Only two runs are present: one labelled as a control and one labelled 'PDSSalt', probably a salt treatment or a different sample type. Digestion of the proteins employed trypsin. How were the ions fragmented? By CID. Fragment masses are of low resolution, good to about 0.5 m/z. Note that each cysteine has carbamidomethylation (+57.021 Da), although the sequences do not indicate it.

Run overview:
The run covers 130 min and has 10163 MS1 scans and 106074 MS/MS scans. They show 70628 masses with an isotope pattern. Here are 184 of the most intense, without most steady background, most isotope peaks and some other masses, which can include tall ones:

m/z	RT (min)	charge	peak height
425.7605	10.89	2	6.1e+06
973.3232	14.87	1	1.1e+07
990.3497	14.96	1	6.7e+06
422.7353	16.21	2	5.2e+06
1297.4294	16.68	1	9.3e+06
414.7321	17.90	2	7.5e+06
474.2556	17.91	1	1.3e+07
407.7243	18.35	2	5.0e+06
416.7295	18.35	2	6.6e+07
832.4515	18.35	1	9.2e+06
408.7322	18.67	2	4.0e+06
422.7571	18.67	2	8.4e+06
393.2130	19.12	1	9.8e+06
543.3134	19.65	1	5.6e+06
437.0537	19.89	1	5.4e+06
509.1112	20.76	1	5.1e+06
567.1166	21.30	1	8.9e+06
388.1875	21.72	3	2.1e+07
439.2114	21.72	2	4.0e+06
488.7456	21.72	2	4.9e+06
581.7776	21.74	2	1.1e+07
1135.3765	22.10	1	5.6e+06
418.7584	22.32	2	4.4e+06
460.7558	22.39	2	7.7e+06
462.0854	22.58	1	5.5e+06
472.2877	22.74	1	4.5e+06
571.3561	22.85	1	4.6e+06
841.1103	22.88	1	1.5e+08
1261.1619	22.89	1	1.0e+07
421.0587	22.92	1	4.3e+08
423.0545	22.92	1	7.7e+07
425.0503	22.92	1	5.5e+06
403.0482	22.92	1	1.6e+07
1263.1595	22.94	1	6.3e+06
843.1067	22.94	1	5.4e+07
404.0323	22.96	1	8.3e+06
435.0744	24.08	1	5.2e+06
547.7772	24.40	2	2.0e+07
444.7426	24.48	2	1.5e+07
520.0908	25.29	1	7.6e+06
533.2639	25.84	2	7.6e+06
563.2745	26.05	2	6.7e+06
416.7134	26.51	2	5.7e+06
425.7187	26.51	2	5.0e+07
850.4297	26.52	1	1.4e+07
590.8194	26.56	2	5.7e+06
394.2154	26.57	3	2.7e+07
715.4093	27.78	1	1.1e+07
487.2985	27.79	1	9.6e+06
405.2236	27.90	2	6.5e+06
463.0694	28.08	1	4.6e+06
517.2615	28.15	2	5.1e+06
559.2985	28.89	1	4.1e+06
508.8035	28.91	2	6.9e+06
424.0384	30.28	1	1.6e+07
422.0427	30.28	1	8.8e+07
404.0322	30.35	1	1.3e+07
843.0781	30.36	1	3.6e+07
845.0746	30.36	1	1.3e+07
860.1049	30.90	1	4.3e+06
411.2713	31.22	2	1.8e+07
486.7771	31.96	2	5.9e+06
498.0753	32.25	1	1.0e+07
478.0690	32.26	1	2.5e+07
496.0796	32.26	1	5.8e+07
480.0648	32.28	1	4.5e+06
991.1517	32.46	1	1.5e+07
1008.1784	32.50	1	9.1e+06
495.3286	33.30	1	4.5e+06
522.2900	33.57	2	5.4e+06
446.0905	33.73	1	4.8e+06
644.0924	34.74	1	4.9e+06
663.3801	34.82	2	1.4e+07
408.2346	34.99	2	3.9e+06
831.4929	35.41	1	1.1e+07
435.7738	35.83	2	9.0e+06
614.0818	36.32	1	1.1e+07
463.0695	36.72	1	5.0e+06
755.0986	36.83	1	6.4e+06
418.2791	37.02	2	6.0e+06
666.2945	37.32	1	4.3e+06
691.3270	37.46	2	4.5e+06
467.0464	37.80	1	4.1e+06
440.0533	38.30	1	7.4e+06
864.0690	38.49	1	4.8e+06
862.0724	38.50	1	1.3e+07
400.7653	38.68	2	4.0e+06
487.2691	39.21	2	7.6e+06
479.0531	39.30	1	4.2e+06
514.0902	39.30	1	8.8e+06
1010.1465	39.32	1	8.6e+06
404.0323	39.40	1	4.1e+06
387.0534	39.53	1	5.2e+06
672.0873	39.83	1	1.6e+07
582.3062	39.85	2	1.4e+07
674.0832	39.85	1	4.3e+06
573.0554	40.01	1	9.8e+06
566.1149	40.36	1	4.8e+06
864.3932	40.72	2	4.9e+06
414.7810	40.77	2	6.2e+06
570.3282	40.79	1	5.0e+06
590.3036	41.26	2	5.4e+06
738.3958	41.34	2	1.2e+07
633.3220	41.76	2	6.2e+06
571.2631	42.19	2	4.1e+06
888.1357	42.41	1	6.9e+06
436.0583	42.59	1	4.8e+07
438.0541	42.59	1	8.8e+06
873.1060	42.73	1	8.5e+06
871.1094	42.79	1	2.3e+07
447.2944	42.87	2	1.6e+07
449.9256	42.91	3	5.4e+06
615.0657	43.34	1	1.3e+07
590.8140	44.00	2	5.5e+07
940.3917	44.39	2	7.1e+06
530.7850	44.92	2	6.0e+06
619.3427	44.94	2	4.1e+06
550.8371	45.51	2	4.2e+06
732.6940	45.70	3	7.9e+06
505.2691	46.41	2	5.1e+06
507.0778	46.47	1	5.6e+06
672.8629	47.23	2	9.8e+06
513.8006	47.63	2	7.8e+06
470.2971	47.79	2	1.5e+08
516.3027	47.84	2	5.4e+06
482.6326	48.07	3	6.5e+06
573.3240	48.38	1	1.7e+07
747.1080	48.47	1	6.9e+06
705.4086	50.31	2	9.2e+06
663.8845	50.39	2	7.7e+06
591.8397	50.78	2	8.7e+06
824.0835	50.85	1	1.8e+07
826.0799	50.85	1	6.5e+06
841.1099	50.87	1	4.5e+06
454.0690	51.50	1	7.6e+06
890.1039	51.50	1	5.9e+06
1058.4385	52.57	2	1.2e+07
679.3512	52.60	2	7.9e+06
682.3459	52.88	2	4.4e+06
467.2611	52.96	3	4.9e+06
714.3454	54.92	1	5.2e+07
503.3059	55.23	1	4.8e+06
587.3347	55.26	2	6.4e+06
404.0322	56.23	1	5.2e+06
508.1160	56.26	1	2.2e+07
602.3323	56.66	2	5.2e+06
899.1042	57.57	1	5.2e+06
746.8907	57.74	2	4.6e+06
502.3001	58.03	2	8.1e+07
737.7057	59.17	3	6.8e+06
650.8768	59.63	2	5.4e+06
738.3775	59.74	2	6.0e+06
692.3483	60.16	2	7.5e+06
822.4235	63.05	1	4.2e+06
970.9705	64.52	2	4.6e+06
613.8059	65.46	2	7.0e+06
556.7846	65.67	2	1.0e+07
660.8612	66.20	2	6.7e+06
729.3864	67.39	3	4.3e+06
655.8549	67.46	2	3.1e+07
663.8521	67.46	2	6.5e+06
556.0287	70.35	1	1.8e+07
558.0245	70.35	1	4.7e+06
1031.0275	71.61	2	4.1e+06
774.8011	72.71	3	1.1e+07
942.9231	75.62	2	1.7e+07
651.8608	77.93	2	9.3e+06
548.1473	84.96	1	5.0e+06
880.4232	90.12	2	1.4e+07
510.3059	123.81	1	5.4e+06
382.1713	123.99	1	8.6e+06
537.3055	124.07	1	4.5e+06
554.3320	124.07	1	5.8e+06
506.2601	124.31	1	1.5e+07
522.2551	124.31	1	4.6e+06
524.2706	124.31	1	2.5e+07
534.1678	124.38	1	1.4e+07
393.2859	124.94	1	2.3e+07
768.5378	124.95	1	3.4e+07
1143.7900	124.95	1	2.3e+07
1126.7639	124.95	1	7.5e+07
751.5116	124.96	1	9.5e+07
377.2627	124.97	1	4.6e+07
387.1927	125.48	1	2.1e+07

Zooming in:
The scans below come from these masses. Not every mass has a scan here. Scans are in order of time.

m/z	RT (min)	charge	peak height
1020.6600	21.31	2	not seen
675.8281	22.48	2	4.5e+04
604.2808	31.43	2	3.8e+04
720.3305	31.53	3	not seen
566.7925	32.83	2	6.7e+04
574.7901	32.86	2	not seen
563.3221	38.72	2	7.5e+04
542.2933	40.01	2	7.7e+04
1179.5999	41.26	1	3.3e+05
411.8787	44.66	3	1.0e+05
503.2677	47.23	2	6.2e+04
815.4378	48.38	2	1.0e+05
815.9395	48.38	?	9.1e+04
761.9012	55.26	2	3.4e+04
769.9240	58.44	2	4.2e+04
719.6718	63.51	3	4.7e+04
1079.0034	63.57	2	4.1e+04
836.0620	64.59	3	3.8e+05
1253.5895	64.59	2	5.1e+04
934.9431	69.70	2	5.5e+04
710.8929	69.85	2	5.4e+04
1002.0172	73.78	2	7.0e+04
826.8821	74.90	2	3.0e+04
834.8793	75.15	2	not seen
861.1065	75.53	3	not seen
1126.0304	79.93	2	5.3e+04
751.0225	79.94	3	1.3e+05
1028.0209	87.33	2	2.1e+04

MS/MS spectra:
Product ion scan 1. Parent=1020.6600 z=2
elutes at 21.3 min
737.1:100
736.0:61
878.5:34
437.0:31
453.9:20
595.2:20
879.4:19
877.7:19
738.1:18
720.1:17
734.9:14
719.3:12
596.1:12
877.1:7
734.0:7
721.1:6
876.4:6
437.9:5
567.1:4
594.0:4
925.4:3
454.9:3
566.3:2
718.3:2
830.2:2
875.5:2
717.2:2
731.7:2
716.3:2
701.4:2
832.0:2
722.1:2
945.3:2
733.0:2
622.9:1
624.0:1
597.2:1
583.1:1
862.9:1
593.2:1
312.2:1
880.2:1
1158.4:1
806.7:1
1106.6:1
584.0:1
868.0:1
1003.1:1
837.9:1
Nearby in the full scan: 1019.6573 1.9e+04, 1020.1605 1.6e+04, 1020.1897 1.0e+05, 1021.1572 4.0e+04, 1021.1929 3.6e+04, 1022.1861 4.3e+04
Match: no peptide assigned

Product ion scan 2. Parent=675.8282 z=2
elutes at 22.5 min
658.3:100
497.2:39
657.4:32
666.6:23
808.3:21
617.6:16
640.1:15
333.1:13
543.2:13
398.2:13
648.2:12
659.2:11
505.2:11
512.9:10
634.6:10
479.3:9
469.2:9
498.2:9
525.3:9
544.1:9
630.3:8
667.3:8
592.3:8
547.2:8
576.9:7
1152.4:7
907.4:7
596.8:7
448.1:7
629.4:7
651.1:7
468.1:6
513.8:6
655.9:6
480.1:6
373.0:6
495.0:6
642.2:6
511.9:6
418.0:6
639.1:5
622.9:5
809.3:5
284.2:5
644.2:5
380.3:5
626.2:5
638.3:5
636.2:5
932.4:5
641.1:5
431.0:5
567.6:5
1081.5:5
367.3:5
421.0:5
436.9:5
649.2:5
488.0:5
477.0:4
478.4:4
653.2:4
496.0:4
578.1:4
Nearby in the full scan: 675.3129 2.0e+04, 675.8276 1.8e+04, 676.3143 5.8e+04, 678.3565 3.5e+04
Match: VVASSVESSSDAGR - near certain, 99%
Ion assignments:
505.2,y5+
525.3,b6-H2O+
543.2,b6+
592.3,y6+
666.6,precursor-H2O++
808.3,y8+
809.3,y8+ 13C
907.4,y9+
1081.5,y11+
1152.4,y12+

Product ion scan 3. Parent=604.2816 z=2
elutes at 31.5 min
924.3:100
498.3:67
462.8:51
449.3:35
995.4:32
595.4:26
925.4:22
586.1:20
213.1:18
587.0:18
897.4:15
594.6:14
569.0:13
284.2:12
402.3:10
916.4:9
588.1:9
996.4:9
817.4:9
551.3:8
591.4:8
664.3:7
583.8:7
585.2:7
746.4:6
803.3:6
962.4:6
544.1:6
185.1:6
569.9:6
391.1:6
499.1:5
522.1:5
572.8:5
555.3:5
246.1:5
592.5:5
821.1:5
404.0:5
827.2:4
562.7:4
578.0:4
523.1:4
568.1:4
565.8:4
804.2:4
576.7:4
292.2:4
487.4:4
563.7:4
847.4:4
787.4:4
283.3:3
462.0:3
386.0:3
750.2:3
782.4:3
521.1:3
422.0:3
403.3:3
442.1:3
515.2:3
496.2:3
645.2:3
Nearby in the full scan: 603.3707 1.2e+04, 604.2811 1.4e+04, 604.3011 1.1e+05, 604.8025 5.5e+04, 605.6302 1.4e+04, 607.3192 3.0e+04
Match: CMVATGDVAGAR - very likely, 90%
Ion assignments:
246.1,y2+
292.2,b2+
391.1,b3+
462.0,b4+
595.4,precursor-H2O++
645.2,y7+
746.4,y8+
817.4,y9+
916.4,y10+
962.4,b10+

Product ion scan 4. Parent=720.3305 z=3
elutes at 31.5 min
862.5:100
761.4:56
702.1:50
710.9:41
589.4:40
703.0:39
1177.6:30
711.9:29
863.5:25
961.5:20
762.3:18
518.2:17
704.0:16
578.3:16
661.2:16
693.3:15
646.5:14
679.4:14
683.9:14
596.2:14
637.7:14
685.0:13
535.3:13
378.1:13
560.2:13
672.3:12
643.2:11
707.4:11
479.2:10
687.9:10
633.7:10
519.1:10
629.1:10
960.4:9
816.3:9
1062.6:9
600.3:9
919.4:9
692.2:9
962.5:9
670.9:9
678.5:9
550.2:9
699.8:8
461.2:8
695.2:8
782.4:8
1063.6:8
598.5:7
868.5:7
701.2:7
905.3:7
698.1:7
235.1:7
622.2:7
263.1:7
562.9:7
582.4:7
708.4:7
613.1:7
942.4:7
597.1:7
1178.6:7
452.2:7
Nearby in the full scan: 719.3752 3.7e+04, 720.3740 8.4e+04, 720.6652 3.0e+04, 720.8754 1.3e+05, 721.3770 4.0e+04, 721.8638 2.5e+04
Match: KPQQQEEPAYGSGYGSGYGR - very likely, 90%
Ion assignments:
378.1,y3-NH3+
578.3,y6-H2O+
582.4,a5+
596.2,y6+
597.1,y6+ 13C
600.3,b10++
629.1,b11++
646.5,y13++
672.3,b12++
701.2,b13++
710.9,y14++
782.4,b14++
816.3,y8+
868.5,b7+
942.4,y10-H2O+
960.4,y10+

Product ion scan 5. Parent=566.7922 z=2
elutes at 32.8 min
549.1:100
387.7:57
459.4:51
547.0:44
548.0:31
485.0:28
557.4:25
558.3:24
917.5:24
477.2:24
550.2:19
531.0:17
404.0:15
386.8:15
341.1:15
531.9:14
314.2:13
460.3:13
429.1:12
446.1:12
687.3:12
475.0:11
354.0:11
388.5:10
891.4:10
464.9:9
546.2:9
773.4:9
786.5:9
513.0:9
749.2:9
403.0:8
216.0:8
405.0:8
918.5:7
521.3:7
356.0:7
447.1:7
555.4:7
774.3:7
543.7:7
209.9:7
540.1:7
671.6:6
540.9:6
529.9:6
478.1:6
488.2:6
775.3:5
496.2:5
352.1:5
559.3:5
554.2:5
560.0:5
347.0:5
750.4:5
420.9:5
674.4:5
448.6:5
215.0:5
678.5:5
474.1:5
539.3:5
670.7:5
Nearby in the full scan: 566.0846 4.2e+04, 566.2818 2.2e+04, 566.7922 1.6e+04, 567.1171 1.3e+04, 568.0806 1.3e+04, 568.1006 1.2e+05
Match: SQMVQAELAR - likely, 80%; none of these - long shot, 20%
Ion assignments:
216.0,b2+
341.1,y3-H2O+
347.0,b3+
429.1,b4-NH3+
446.1,b4+
459.4,y8++
488.2,y4+
687.3,y6+
786.5,y7+
917.5,y8+
918.5,y8+ 13C

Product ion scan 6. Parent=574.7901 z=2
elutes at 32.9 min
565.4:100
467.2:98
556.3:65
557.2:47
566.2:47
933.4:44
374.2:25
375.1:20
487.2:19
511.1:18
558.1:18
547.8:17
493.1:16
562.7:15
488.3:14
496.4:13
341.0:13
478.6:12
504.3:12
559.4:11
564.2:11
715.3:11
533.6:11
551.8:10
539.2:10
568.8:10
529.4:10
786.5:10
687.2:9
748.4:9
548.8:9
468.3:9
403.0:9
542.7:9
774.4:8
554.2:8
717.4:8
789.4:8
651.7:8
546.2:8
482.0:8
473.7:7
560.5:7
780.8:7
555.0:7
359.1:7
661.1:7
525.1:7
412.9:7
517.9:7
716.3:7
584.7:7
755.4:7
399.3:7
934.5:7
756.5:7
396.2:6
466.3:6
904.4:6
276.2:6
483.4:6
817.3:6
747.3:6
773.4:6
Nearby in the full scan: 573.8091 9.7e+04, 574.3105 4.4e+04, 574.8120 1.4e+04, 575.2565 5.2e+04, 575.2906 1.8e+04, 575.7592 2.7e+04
Match: SQM(ox)VQAELAR - likely, 65%; none of these - long shot, 35%
Ion assignments:
359.1,y3+
467.2,y8++
559.4,y5+
565.4,precursor-H2O++
661.1,b6+
687.2,y6+
773.4,b7-NH3+
786.5,y7+
933.4,y8+
934.5,y8+ 13C

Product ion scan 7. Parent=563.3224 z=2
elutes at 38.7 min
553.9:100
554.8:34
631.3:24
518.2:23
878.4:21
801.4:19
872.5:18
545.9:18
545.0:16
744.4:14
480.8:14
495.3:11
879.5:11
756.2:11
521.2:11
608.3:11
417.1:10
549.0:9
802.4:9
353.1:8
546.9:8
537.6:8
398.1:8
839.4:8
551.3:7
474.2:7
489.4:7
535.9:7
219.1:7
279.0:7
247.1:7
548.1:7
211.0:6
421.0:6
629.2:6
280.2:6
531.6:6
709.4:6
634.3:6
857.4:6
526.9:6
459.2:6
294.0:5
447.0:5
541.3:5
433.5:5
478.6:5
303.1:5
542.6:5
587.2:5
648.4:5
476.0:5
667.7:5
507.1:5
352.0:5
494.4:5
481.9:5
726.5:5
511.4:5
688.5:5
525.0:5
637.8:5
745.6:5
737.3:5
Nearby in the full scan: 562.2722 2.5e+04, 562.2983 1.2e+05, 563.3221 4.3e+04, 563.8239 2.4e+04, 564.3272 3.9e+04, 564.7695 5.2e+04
Match: GPVAGILTNQR - near certain, 99%
Ion assignments:
303.1,y2+
417.1,y3+
495.3,b6+
518.2,y4+
553.9,precursor-H2O++
608.3,b7+
631.3,y5+
709.4,b8+
744.4,y6+
801.4,y7+
802.4,y7+ 13C
872.5,y8+

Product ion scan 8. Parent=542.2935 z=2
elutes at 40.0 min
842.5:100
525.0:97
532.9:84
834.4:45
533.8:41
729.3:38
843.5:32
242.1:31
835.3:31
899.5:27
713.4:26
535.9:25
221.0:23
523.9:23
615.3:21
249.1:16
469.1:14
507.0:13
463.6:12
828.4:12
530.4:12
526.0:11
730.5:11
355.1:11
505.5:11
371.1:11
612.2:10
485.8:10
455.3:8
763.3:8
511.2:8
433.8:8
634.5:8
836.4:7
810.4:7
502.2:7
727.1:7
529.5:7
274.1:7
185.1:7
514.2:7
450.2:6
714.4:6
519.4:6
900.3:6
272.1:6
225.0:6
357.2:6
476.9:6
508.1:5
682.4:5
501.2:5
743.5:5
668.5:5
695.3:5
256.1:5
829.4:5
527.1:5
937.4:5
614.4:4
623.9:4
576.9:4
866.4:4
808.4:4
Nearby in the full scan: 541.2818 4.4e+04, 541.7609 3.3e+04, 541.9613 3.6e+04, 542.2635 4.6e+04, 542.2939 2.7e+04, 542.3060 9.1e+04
Match: ALADPNLDVR - near certain, 99%
Ion assignments:
185.1,b2+
274.1,y2+
357.2,y6++
371.1,b4+
502.2,y4+
507.0,y9++
532.9,precursor-H2O++
713.4,y6+
714.4,y6+ 13C
828.4,y7+
829.4,y7+ 13C
899.5,y8+
900.3,y8+ 13C

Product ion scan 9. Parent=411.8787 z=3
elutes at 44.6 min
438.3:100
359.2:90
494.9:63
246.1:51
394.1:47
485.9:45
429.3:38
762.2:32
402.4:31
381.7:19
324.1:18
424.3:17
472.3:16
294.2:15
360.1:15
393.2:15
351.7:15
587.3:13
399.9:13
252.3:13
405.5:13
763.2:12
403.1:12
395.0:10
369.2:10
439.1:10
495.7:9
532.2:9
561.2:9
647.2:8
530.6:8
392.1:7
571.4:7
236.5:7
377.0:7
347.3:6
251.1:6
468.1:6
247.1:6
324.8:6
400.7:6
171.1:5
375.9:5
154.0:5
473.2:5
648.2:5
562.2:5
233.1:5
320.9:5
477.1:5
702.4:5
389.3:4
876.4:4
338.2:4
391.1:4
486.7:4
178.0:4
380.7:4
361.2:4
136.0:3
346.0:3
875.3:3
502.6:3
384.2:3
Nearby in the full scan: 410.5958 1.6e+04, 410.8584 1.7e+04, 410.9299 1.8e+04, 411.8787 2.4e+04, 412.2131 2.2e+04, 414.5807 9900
Match: RDPYDDLLAR - near certain, 99%
Ion assignments:
136.0,immonium Y
246.1,y2+
294.2,y5++
324.1,b5++
351.7,y6++
359.2,y3+
360.1,y3+ 13C
369.2,b3+
381.7,b6++
424.3,y7-H2O++
429.3,b7-H2O++
438.3,b7++
472.3,y4+
473.2,y4+ 13C
485.9,b8-H2O++
494.9,b8++
532.2,b4+
587.3,y5+
647.2,b5+
702.4,y6+
762.2,b6+
763.2,b6+ 13C
875.3,b7+

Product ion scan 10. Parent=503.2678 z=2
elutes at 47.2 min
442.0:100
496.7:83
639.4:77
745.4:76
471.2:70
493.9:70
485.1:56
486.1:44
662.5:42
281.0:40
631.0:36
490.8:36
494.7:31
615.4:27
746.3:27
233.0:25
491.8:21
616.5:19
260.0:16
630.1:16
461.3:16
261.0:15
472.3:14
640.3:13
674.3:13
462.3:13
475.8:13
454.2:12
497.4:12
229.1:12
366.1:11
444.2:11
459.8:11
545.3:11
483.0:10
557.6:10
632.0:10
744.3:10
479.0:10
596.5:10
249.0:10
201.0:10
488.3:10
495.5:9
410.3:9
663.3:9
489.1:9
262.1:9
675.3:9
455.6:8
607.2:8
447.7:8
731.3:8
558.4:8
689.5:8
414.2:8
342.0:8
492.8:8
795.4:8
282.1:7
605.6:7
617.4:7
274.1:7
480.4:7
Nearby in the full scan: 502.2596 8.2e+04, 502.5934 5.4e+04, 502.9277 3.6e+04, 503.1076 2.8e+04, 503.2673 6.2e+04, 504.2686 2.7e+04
Match: M(ox)IAEGLLDK - near certain, 99%
Ion assignments:
233.0,a2+
461.3,b4+
488.3,y4+
493.9,precursor-H2O++
545.3,y5+
674.3,y6+
744.3,b7+
745.4,y7+
746.3,y7+ 13C

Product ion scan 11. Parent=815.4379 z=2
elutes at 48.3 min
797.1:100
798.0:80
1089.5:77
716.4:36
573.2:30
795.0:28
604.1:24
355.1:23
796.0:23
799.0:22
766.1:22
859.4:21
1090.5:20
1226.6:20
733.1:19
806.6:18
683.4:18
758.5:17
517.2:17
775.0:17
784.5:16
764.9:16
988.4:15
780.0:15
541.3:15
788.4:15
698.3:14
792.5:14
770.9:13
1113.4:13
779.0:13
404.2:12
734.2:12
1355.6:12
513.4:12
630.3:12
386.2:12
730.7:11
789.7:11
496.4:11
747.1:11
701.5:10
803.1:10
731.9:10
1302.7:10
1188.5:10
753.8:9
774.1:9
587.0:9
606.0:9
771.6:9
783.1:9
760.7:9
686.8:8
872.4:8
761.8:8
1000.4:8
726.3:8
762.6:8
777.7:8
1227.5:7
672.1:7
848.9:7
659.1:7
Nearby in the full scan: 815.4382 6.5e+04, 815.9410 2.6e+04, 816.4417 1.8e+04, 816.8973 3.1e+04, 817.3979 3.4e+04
Match: VVEGGVTETGALLEQK - near certain, 99%
Ion assignments:
404.2,y3+
513.4,a6+
517.2,y4+
541.3,b6+
630.3,y5+
683.4,y6-H2O+
701.5,y6+
716.4,y14++
758.5,y7+
766.1,y15++
806.6,precursor-H2O++
859.4,y8+
872.4,b9+
988.4,y9+
1000.4,b11+
1089.5,y10+
1090.5,y10+ 13C
1113.4,b12+
1188.5,y11+
1226.6,b13+
1302.7,y13+
1355.6,b14+

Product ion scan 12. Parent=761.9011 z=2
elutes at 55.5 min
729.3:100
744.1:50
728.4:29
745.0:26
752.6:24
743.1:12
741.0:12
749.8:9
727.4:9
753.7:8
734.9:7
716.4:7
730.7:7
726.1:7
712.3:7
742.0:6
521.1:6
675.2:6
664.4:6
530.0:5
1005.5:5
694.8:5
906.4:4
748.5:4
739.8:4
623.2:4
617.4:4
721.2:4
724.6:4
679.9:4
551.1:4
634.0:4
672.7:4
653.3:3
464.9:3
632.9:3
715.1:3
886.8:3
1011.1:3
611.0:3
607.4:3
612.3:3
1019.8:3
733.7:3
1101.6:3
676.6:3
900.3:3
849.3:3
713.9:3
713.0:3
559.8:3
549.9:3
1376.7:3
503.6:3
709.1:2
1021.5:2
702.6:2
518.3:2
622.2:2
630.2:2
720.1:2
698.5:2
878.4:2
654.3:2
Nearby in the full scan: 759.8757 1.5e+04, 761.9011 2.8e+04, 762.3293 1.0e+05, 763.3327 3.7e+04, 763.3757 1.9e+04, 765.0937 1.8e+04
Match: AVLYAVGNTLVCDK - near certain, 99%
Ion assignments:
518.3,b5+
521.1,y4+
617.4,b6+
752.6,precursor-H2O++
849.3,y7+
906.4,y8+
1005.5,y9+
1101.6,b11+
1376.7,b13+

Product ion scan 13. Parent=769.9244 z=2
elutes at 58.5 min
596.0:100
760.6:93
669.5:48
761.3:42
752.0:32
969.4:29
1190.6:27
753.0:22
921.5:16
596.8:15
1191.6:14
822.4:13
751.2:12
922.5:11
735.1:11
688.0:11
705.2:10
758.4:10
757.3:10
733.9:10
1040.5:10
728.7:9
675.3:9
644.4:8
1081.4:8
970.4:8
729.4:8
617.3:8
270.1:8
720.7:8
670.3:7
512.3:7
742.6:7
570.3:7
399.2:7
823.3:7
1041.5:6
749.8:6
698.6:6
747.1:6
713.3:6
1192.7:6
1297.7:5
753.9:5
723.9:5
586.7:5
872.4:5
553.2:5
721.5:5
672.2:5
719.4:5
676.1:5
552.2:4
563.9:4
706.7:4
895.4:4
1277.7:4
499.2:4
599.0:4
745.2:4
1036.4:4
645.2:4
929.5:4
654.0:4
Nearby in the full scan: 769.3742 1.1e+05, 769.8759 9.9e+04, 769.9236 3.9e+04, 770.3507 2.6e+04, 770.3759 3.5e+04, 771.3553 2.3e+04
Match: LQGSLAPLDPATLDK - near certain, 99%
Ion assignments:
499.2,b5+
552.2,b6-H2O+
553.2,b6-NH3+
570.3,b6+
644.4,y6+
713.3,y14++
760.6,precursor-H2O++
872.4,y8+
895.4,b9+
969.4,y9+
970.4,y9+ 13C
1040.5,y10+
1041.5,y10+ 13C
1277.7,b13+
1297.7,y13+

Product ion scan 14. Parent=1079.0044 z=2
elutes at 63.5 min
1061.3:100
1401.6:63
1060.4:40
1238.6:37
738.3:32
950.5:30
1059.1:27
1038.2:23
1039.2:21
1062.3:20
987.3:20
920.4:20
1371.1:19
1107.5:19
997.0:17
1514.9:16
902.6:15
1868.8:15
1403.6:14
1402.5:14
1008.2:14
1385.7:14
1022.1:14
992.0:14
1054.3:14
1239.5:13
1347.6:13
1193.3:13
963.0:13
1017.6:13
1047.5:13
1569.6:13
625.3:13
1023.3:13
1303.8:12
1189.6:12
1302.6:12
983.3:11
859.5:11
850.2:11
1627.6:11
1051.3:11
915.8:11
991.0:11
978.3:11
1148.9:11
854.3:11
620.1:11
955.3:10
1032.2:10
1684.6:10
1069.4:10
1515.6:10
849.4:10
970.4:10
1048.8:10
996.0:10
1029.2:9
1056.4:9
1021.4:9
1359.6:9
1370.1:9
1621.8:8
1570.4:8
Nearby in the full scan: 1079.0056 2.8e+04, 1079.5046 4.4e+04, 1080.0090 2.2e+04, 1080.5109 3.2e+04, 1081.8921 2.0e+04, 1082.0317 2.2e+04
Match: AAGSGGELLYCGATNFDAINR - near certain, 99%
Ion assignments:
620.1,y11++
625.3,b8-H2O+
738.3,b9-H2O+
849.4,y7+
950.5,y8+
1008.2,y19++
1189.6,b13-H2O+
1238.6,y11+
1239.5,y11+ 13C
1401.6,y12+
1402.5,y12+ 13C
1569.6,b16+
1570.4,b16+ 13C
1684.6,b17+
1868.8,b19+

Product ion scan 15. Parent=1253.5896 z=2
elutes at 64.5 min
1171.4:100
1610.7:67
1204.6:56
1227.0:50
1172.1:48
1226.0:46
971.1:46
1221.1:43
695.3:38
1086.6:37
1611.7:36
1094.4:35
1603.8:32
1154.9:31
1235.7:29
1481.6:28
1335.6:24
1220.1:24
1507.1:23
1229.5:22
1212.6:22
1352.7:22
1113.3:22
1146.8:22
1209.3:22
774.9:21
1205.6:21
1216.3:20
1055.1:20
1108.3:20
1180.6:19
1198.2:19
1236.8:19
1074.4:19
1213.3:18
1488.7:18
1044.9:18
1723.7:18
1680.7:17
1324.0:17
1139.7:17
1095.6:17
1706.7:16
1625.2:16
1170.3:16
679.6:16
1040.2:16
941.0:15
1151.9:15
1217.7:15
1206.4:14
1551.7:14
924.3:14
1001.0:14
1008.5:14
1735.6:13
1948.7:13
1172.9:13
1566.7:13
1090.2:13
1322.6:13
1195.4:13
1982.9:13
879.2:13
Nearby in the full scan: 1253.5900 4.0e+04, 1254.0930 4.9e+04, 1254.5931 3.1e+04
Match: NGYGDYLIEEEEGLNDHNVVVK - very likely, 90%
Ion assignments:
695.3,y6+
1008.5,b9-NH3+
1086.6,y19++
1094.4,y10+
1180.6,b21++
1335.6,y12-NH3+
1352.7,y12+
1481.6,y13+
1610.7,y14+
1611.7,y14+ 13C
1706.7,y15-NH3+
1723.7,y15+
1948.7,b17+
1982.9,y17-NH3+

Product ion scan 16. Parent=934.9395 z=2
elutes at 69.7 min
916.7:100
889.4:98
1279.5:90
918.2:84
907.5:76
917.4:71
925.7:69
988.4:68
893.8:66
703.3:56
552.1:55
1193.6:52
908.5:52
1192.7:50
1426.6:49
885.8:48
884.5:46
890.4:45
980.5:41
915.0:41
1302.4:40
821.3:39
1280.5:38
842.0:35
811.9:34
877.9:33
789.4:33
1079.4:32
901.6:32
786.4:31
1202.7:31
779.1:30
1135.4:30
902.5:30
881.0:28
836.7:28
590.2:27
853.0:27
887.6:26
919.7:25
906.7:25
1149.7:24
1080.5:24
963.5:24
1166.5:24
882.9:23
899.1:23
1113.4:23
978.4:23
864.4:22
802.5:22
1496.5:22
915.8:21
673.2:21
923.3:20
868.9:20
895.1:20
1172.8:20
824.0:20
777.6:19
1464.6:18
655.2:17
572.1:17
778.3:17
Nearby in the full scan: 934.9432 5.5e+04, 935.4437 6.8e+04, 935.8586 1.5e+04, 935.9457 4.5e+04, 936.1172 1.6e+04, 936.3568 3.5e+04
Match: NLSQFSGFVWTDNPEK - near certain, 99%
Ion assignments:
590.2,b5+
703.3,y6+
778.3,y13++
821.3,y14++
864.4,b8-NH3+
868.9,y15-H2O++
877.9,y15++
889.4,y7+
890.4,y7+ 13C
925.7,precursor-H2O++
963.5,b9-NH3+
980.5,b9+
988.4,y8+
1135.4,y9+
1166.5,b10+
1192.7,y10+
1279.5,y11+
1280.5,y11+ 13C
1426.6,y12+

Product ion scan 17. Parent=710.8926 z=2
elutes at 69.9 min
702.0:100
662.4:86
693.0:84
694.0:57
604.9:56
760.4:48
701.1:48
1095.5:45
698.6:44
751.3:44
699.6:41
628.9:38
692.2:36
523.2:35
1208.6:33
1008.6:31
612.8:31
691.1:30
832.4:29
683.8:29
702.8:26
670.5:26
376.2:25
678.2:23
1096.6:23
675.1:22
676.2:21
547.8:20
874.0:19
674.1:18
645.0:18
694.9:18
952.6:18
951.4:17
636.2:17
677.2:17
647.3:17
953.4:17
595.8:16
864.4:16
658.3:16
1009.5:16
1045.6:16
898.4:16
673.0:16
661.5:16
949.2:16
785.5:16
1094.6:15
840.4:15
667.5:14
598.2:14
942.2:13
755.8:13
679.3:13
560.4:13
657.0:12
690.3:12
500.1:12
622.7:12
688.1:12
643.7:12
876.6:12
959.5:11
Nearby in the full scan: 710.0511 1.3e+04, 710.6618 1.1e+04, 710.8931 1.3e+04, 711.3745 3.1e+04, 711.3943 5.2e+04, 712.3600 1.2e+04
Match: VLISGSLDLFSNR - near certain, 99%
Ion assignments:
376.2,y3+
523.2,y4+
604.9,y11++
636.2,y5+
661.5,y12++
670.5,b7+
702.0,precursor-H2O++
751.3,y6+
785.5,b8+
864.4,y7+
898.4,b9+
951.4,y8+
1008.6,y9+
1009.5,y9+ 13C
1045.6,b10+
1095.5,y10+
1096.6,y10+ 13C
1208.6,y11+

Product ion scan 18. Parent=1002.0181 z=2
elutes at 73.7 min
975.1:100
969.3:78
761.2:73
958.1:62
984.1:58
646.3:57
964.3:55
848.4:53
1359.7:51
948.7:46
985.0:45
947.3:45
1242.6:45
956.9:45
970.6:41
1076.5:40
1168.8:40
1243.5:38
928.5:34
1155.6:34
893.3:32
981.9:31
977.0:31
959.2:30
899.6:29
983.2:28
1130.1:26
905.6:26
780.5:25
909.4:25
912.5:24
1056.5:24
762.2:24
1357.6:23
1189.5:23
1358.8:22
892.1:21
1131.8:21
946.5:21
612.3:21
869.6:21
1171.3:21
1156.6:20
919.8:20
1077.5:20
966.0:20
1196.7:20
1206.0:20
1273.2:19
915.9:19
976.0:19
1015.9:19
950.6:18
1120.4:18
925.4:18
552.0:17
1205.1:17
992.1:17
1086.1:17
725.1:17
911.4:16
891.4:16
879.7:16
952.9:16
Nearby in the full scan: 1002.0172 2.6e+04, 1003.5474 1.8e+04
Match: SADVLSAGLLEVSDPSLSSR - very likely, 90%
Ion assignments:
646.3,y6+
761.2,y7+
762.2,y7+ 13C
848.4,y8+
947.3,y9+
1056.5,b11+
1076.5,y10+
1077.5,y10+ 13C
1155.6,b12+
1156.6,b12+ 13C
1189.5,y11+
1242.6,b13+
1243.5,b13+ 13C
1357.6,b14+
1359.7,y13+

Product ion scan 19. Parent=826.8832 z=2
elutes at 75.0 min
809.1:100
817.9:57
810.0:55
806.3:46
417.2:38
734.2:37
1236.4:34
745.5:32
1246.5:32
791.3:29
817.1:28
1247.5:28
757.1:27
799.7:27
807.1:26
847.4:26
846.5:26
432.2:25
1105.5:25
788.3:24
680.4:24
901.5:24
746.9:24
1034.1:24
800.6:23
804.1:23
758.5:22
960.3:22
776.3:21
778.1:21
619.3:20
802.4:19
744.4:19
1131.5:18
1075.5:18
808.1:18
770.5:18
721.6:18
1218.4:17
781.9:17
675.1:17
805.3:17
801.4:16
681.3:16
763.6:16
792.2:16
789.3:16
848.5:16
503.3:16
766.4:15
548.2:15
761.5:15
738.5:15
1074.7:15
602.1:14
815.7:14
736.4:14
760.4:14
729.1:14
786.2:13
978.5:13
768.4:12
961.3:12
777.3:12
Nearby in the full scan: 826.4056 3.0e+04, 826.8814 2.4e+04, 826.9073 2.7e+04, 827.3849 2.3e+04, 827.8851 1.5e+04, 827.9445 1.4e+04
Match: SFEAEELLDAMGANR - near certain, 99%
Ion assignments:
417.2,y4+
548.2,y5+
619.3,y6+
734.2,y7+
788.3,b7-H2O+
789.3,b7-H2O+ 13C
806.3,b7+
807.1,b7+ 13C
817.9,precursor-H2O++
847.4,y8+
848.5,y8+ 13C
960.3,y9+
961.3,y9+ 13C
1105.5,b10+
1218.4,y11+ or b11-H2O+
1236.4,b11+

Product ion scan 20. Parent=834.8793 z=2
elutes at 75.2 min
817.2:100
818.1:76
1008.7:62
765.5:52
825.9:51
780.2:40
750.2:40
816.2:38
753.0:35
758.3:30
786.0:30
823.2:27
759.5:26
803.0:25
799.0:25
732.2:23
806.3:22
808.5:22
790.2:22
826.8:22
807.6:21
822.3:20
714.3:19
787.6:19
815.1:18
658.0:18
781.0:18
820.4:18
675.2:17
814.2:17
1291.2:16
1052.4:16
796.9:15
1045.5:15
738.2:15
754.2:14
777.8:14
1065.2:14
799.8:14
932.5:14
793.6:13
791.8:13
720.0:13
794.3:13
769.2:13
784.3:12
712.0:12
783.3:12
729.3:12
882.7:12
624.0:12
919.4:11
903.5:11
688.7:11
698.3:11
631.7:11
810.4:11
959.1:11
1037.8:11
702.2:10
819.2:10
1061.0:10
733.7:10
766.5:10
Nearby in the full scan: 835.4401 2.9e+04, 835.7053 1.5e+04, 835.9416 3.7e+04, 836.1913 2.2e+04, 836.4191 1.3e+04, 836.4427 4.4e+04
Match: SFEAEELLDAM(ox)GANR - toss-up, 60%; none of these - toss-up, 40%
Ion assignments:
675.2,b6-H2O+
750.2,y7+
806.3,b7+
825.9,precursor-H2O++
919.4,b8+

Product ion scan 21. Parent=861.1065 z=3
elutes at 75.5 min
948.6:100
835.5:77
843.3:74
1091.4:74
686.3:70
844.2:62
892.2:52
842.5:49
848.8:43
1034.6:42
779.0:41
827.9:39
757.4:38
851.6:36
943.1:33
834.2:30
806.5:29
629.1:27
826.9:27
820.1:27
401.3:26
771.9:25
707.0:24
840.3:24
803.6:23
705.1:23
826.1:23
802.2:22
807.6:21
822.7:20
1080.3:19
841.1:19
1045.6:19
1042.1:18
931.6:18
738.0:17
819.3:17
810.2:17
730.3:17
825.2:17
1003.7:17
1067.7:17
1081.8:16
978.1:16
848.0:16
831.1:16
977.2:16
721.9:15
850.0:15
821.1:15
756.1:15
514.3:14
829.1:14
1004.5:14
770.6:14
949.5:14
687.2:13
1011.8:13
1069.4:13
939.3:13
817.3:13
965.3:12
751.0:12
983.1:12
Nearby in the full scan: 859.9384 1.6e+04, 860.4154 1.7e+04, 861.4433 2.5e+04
Match: VISDAGGGGVTEEQAAAVGLLGDLPER - toss-up, 60%; none of these - toss-up, 40%
Ion assignments:
401.3,y3+
514.3,y4+
629.1,y5+
686.3,y6+
687.2,y6+ 13C
721.9,b16++
757.4,b17++
835.5,b19++
892.2,b20++
948.6,b21++
977.2,b22++
1034.6,b23++
1091.4,b24++

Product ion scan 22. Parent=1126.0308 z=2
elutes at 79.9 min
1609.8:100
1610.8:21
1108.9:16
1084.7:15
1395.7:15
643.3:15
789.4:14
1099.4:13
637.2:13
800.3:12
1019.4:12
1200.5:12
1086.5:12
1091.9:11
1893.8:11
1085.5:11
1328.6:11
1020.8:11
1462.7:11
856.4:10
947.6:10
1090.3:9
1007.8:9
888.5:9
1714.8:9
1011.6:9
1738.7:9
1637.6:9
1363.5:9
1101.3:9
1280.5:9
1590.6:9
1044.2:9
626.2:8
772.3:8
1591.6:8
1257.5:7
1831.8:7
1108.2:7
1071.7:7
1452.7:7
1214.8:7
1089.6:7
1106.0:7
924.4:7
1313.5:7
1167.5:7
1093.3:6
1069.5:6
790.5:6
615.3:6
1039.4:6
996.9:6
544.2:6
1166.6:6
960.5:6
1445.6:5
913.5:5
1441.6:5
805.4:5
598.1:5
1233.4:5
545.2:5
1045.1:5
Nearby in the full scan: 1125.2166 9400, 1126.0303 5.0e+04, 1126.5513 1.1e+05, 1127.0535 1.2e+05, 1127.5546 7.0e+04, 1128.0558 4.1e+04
Match: DPTAQTELDNFMVQQLDGTK - near certain, 99%
Ion assignments:
643.3,y6-H2O+
772.3,y7-NH3+
789.4,y7+
790.5,y7+ 13C
856.4,b8+
888.5,y8+
960.5,y17-H2O++
1019.4,y9+
1085.5,b10+
1166.6,y10+
1280.5,y11+
1363.5,b12+
1395.7,y12+
1445.6,b13-NH3+
1462.7,b13+
1637.6,y14+
1738.7,y15+
1831.8,b16+

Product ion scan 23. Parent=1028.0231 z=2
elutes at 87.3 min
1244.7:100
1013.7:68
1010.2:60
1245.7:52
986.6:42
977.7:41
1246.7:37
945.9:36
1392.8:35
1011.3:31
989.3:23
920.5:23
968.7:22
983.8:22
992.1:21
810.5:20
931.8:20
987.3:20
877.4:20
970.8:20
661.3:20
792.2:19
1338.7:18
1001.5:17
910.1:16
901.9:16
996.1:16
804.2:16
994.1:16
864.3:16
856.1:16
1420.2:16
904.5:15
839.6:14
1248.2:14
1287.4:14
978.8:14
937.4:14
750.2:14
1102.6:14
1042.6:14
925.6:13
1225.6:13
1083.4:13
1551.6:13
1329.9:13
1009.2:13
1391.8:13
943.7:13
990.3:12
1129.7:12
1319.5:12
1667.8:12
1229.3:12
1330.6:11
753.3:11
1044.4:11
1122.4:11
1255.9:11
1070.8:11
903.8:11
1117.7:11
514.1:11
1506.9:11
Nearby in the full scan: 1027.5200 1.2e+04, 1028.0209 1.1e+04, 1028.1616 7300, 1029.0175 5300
Match: VMSETDFPNLPYLMAVVK with an M+1 precursor - likely, 70%; none of these - long shot, 30%
Ion assignments:
792.2,b7-H2O+
810.5,b7+
920.5,y8+
1244.7,y11+
1245.7,y11+ 13C
1391.8,y12+
1506.9,y13+

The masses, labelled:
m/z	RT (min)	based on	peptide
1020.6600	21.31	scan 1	unassigned
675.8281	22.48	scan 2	VVASSVESSSDAGR
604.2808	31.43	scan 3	CMVATGDVAGAR
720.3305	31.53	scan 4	KPQQQEEPAYGSGYGSGYGR
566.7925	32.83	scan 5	SQMVQAELAR (uncertain)
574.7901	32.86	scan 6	SQM(ox)VQAELAR (uncertain)
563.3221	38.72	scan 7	GPVAGILTNQR
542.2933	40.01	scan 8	ALADPNLDVR
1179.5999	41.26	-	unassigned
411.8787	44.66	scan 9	RDPYDDLLAR
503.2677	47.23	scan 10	M(ox)IAEGLLDK
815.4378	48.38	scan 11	VVEGGVTETGALLEQK
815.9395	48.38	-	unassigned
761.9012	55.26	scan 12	AVLYAVGNTLVCDK
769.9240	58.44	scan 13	LQGSLAPLDPATLDK
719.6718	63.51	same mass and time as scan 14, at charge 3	AAGSGGELLYCGATNFDAINR
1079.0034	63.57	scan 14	AAGSGGELLYCGATNFDAINR
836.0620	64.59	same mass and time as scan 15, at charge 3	NGYGDYLIEEEEGLNDHNVVVK
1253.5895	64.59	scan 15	NGYGDYLIEEEEGLNDHNVVVK
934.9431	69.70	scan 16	NLSQFSGFVWTDNPEK
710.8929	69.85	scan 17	VLISGSLDLFSNR
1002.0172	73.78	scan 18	SADVLSAGLLEVSDPSLSSR
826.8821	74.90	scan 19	SFEAEELLDAMGANR
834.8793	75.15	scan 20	SFEAEELLDAM(ox)GANR (uncertain)
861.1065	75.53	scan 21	VISDAGGGGVTEEQAAAVGLLGDLPER (uncertain)
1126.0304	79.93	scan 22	DPTAQTELDNFMVQQLDGTK
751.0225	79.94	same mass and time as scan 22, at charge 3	DPTAQTELDNFMVQQLDGTK
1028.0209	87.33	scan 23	VMSETDFPNLPYLMAVVK with an M+1 precursor (uncertain)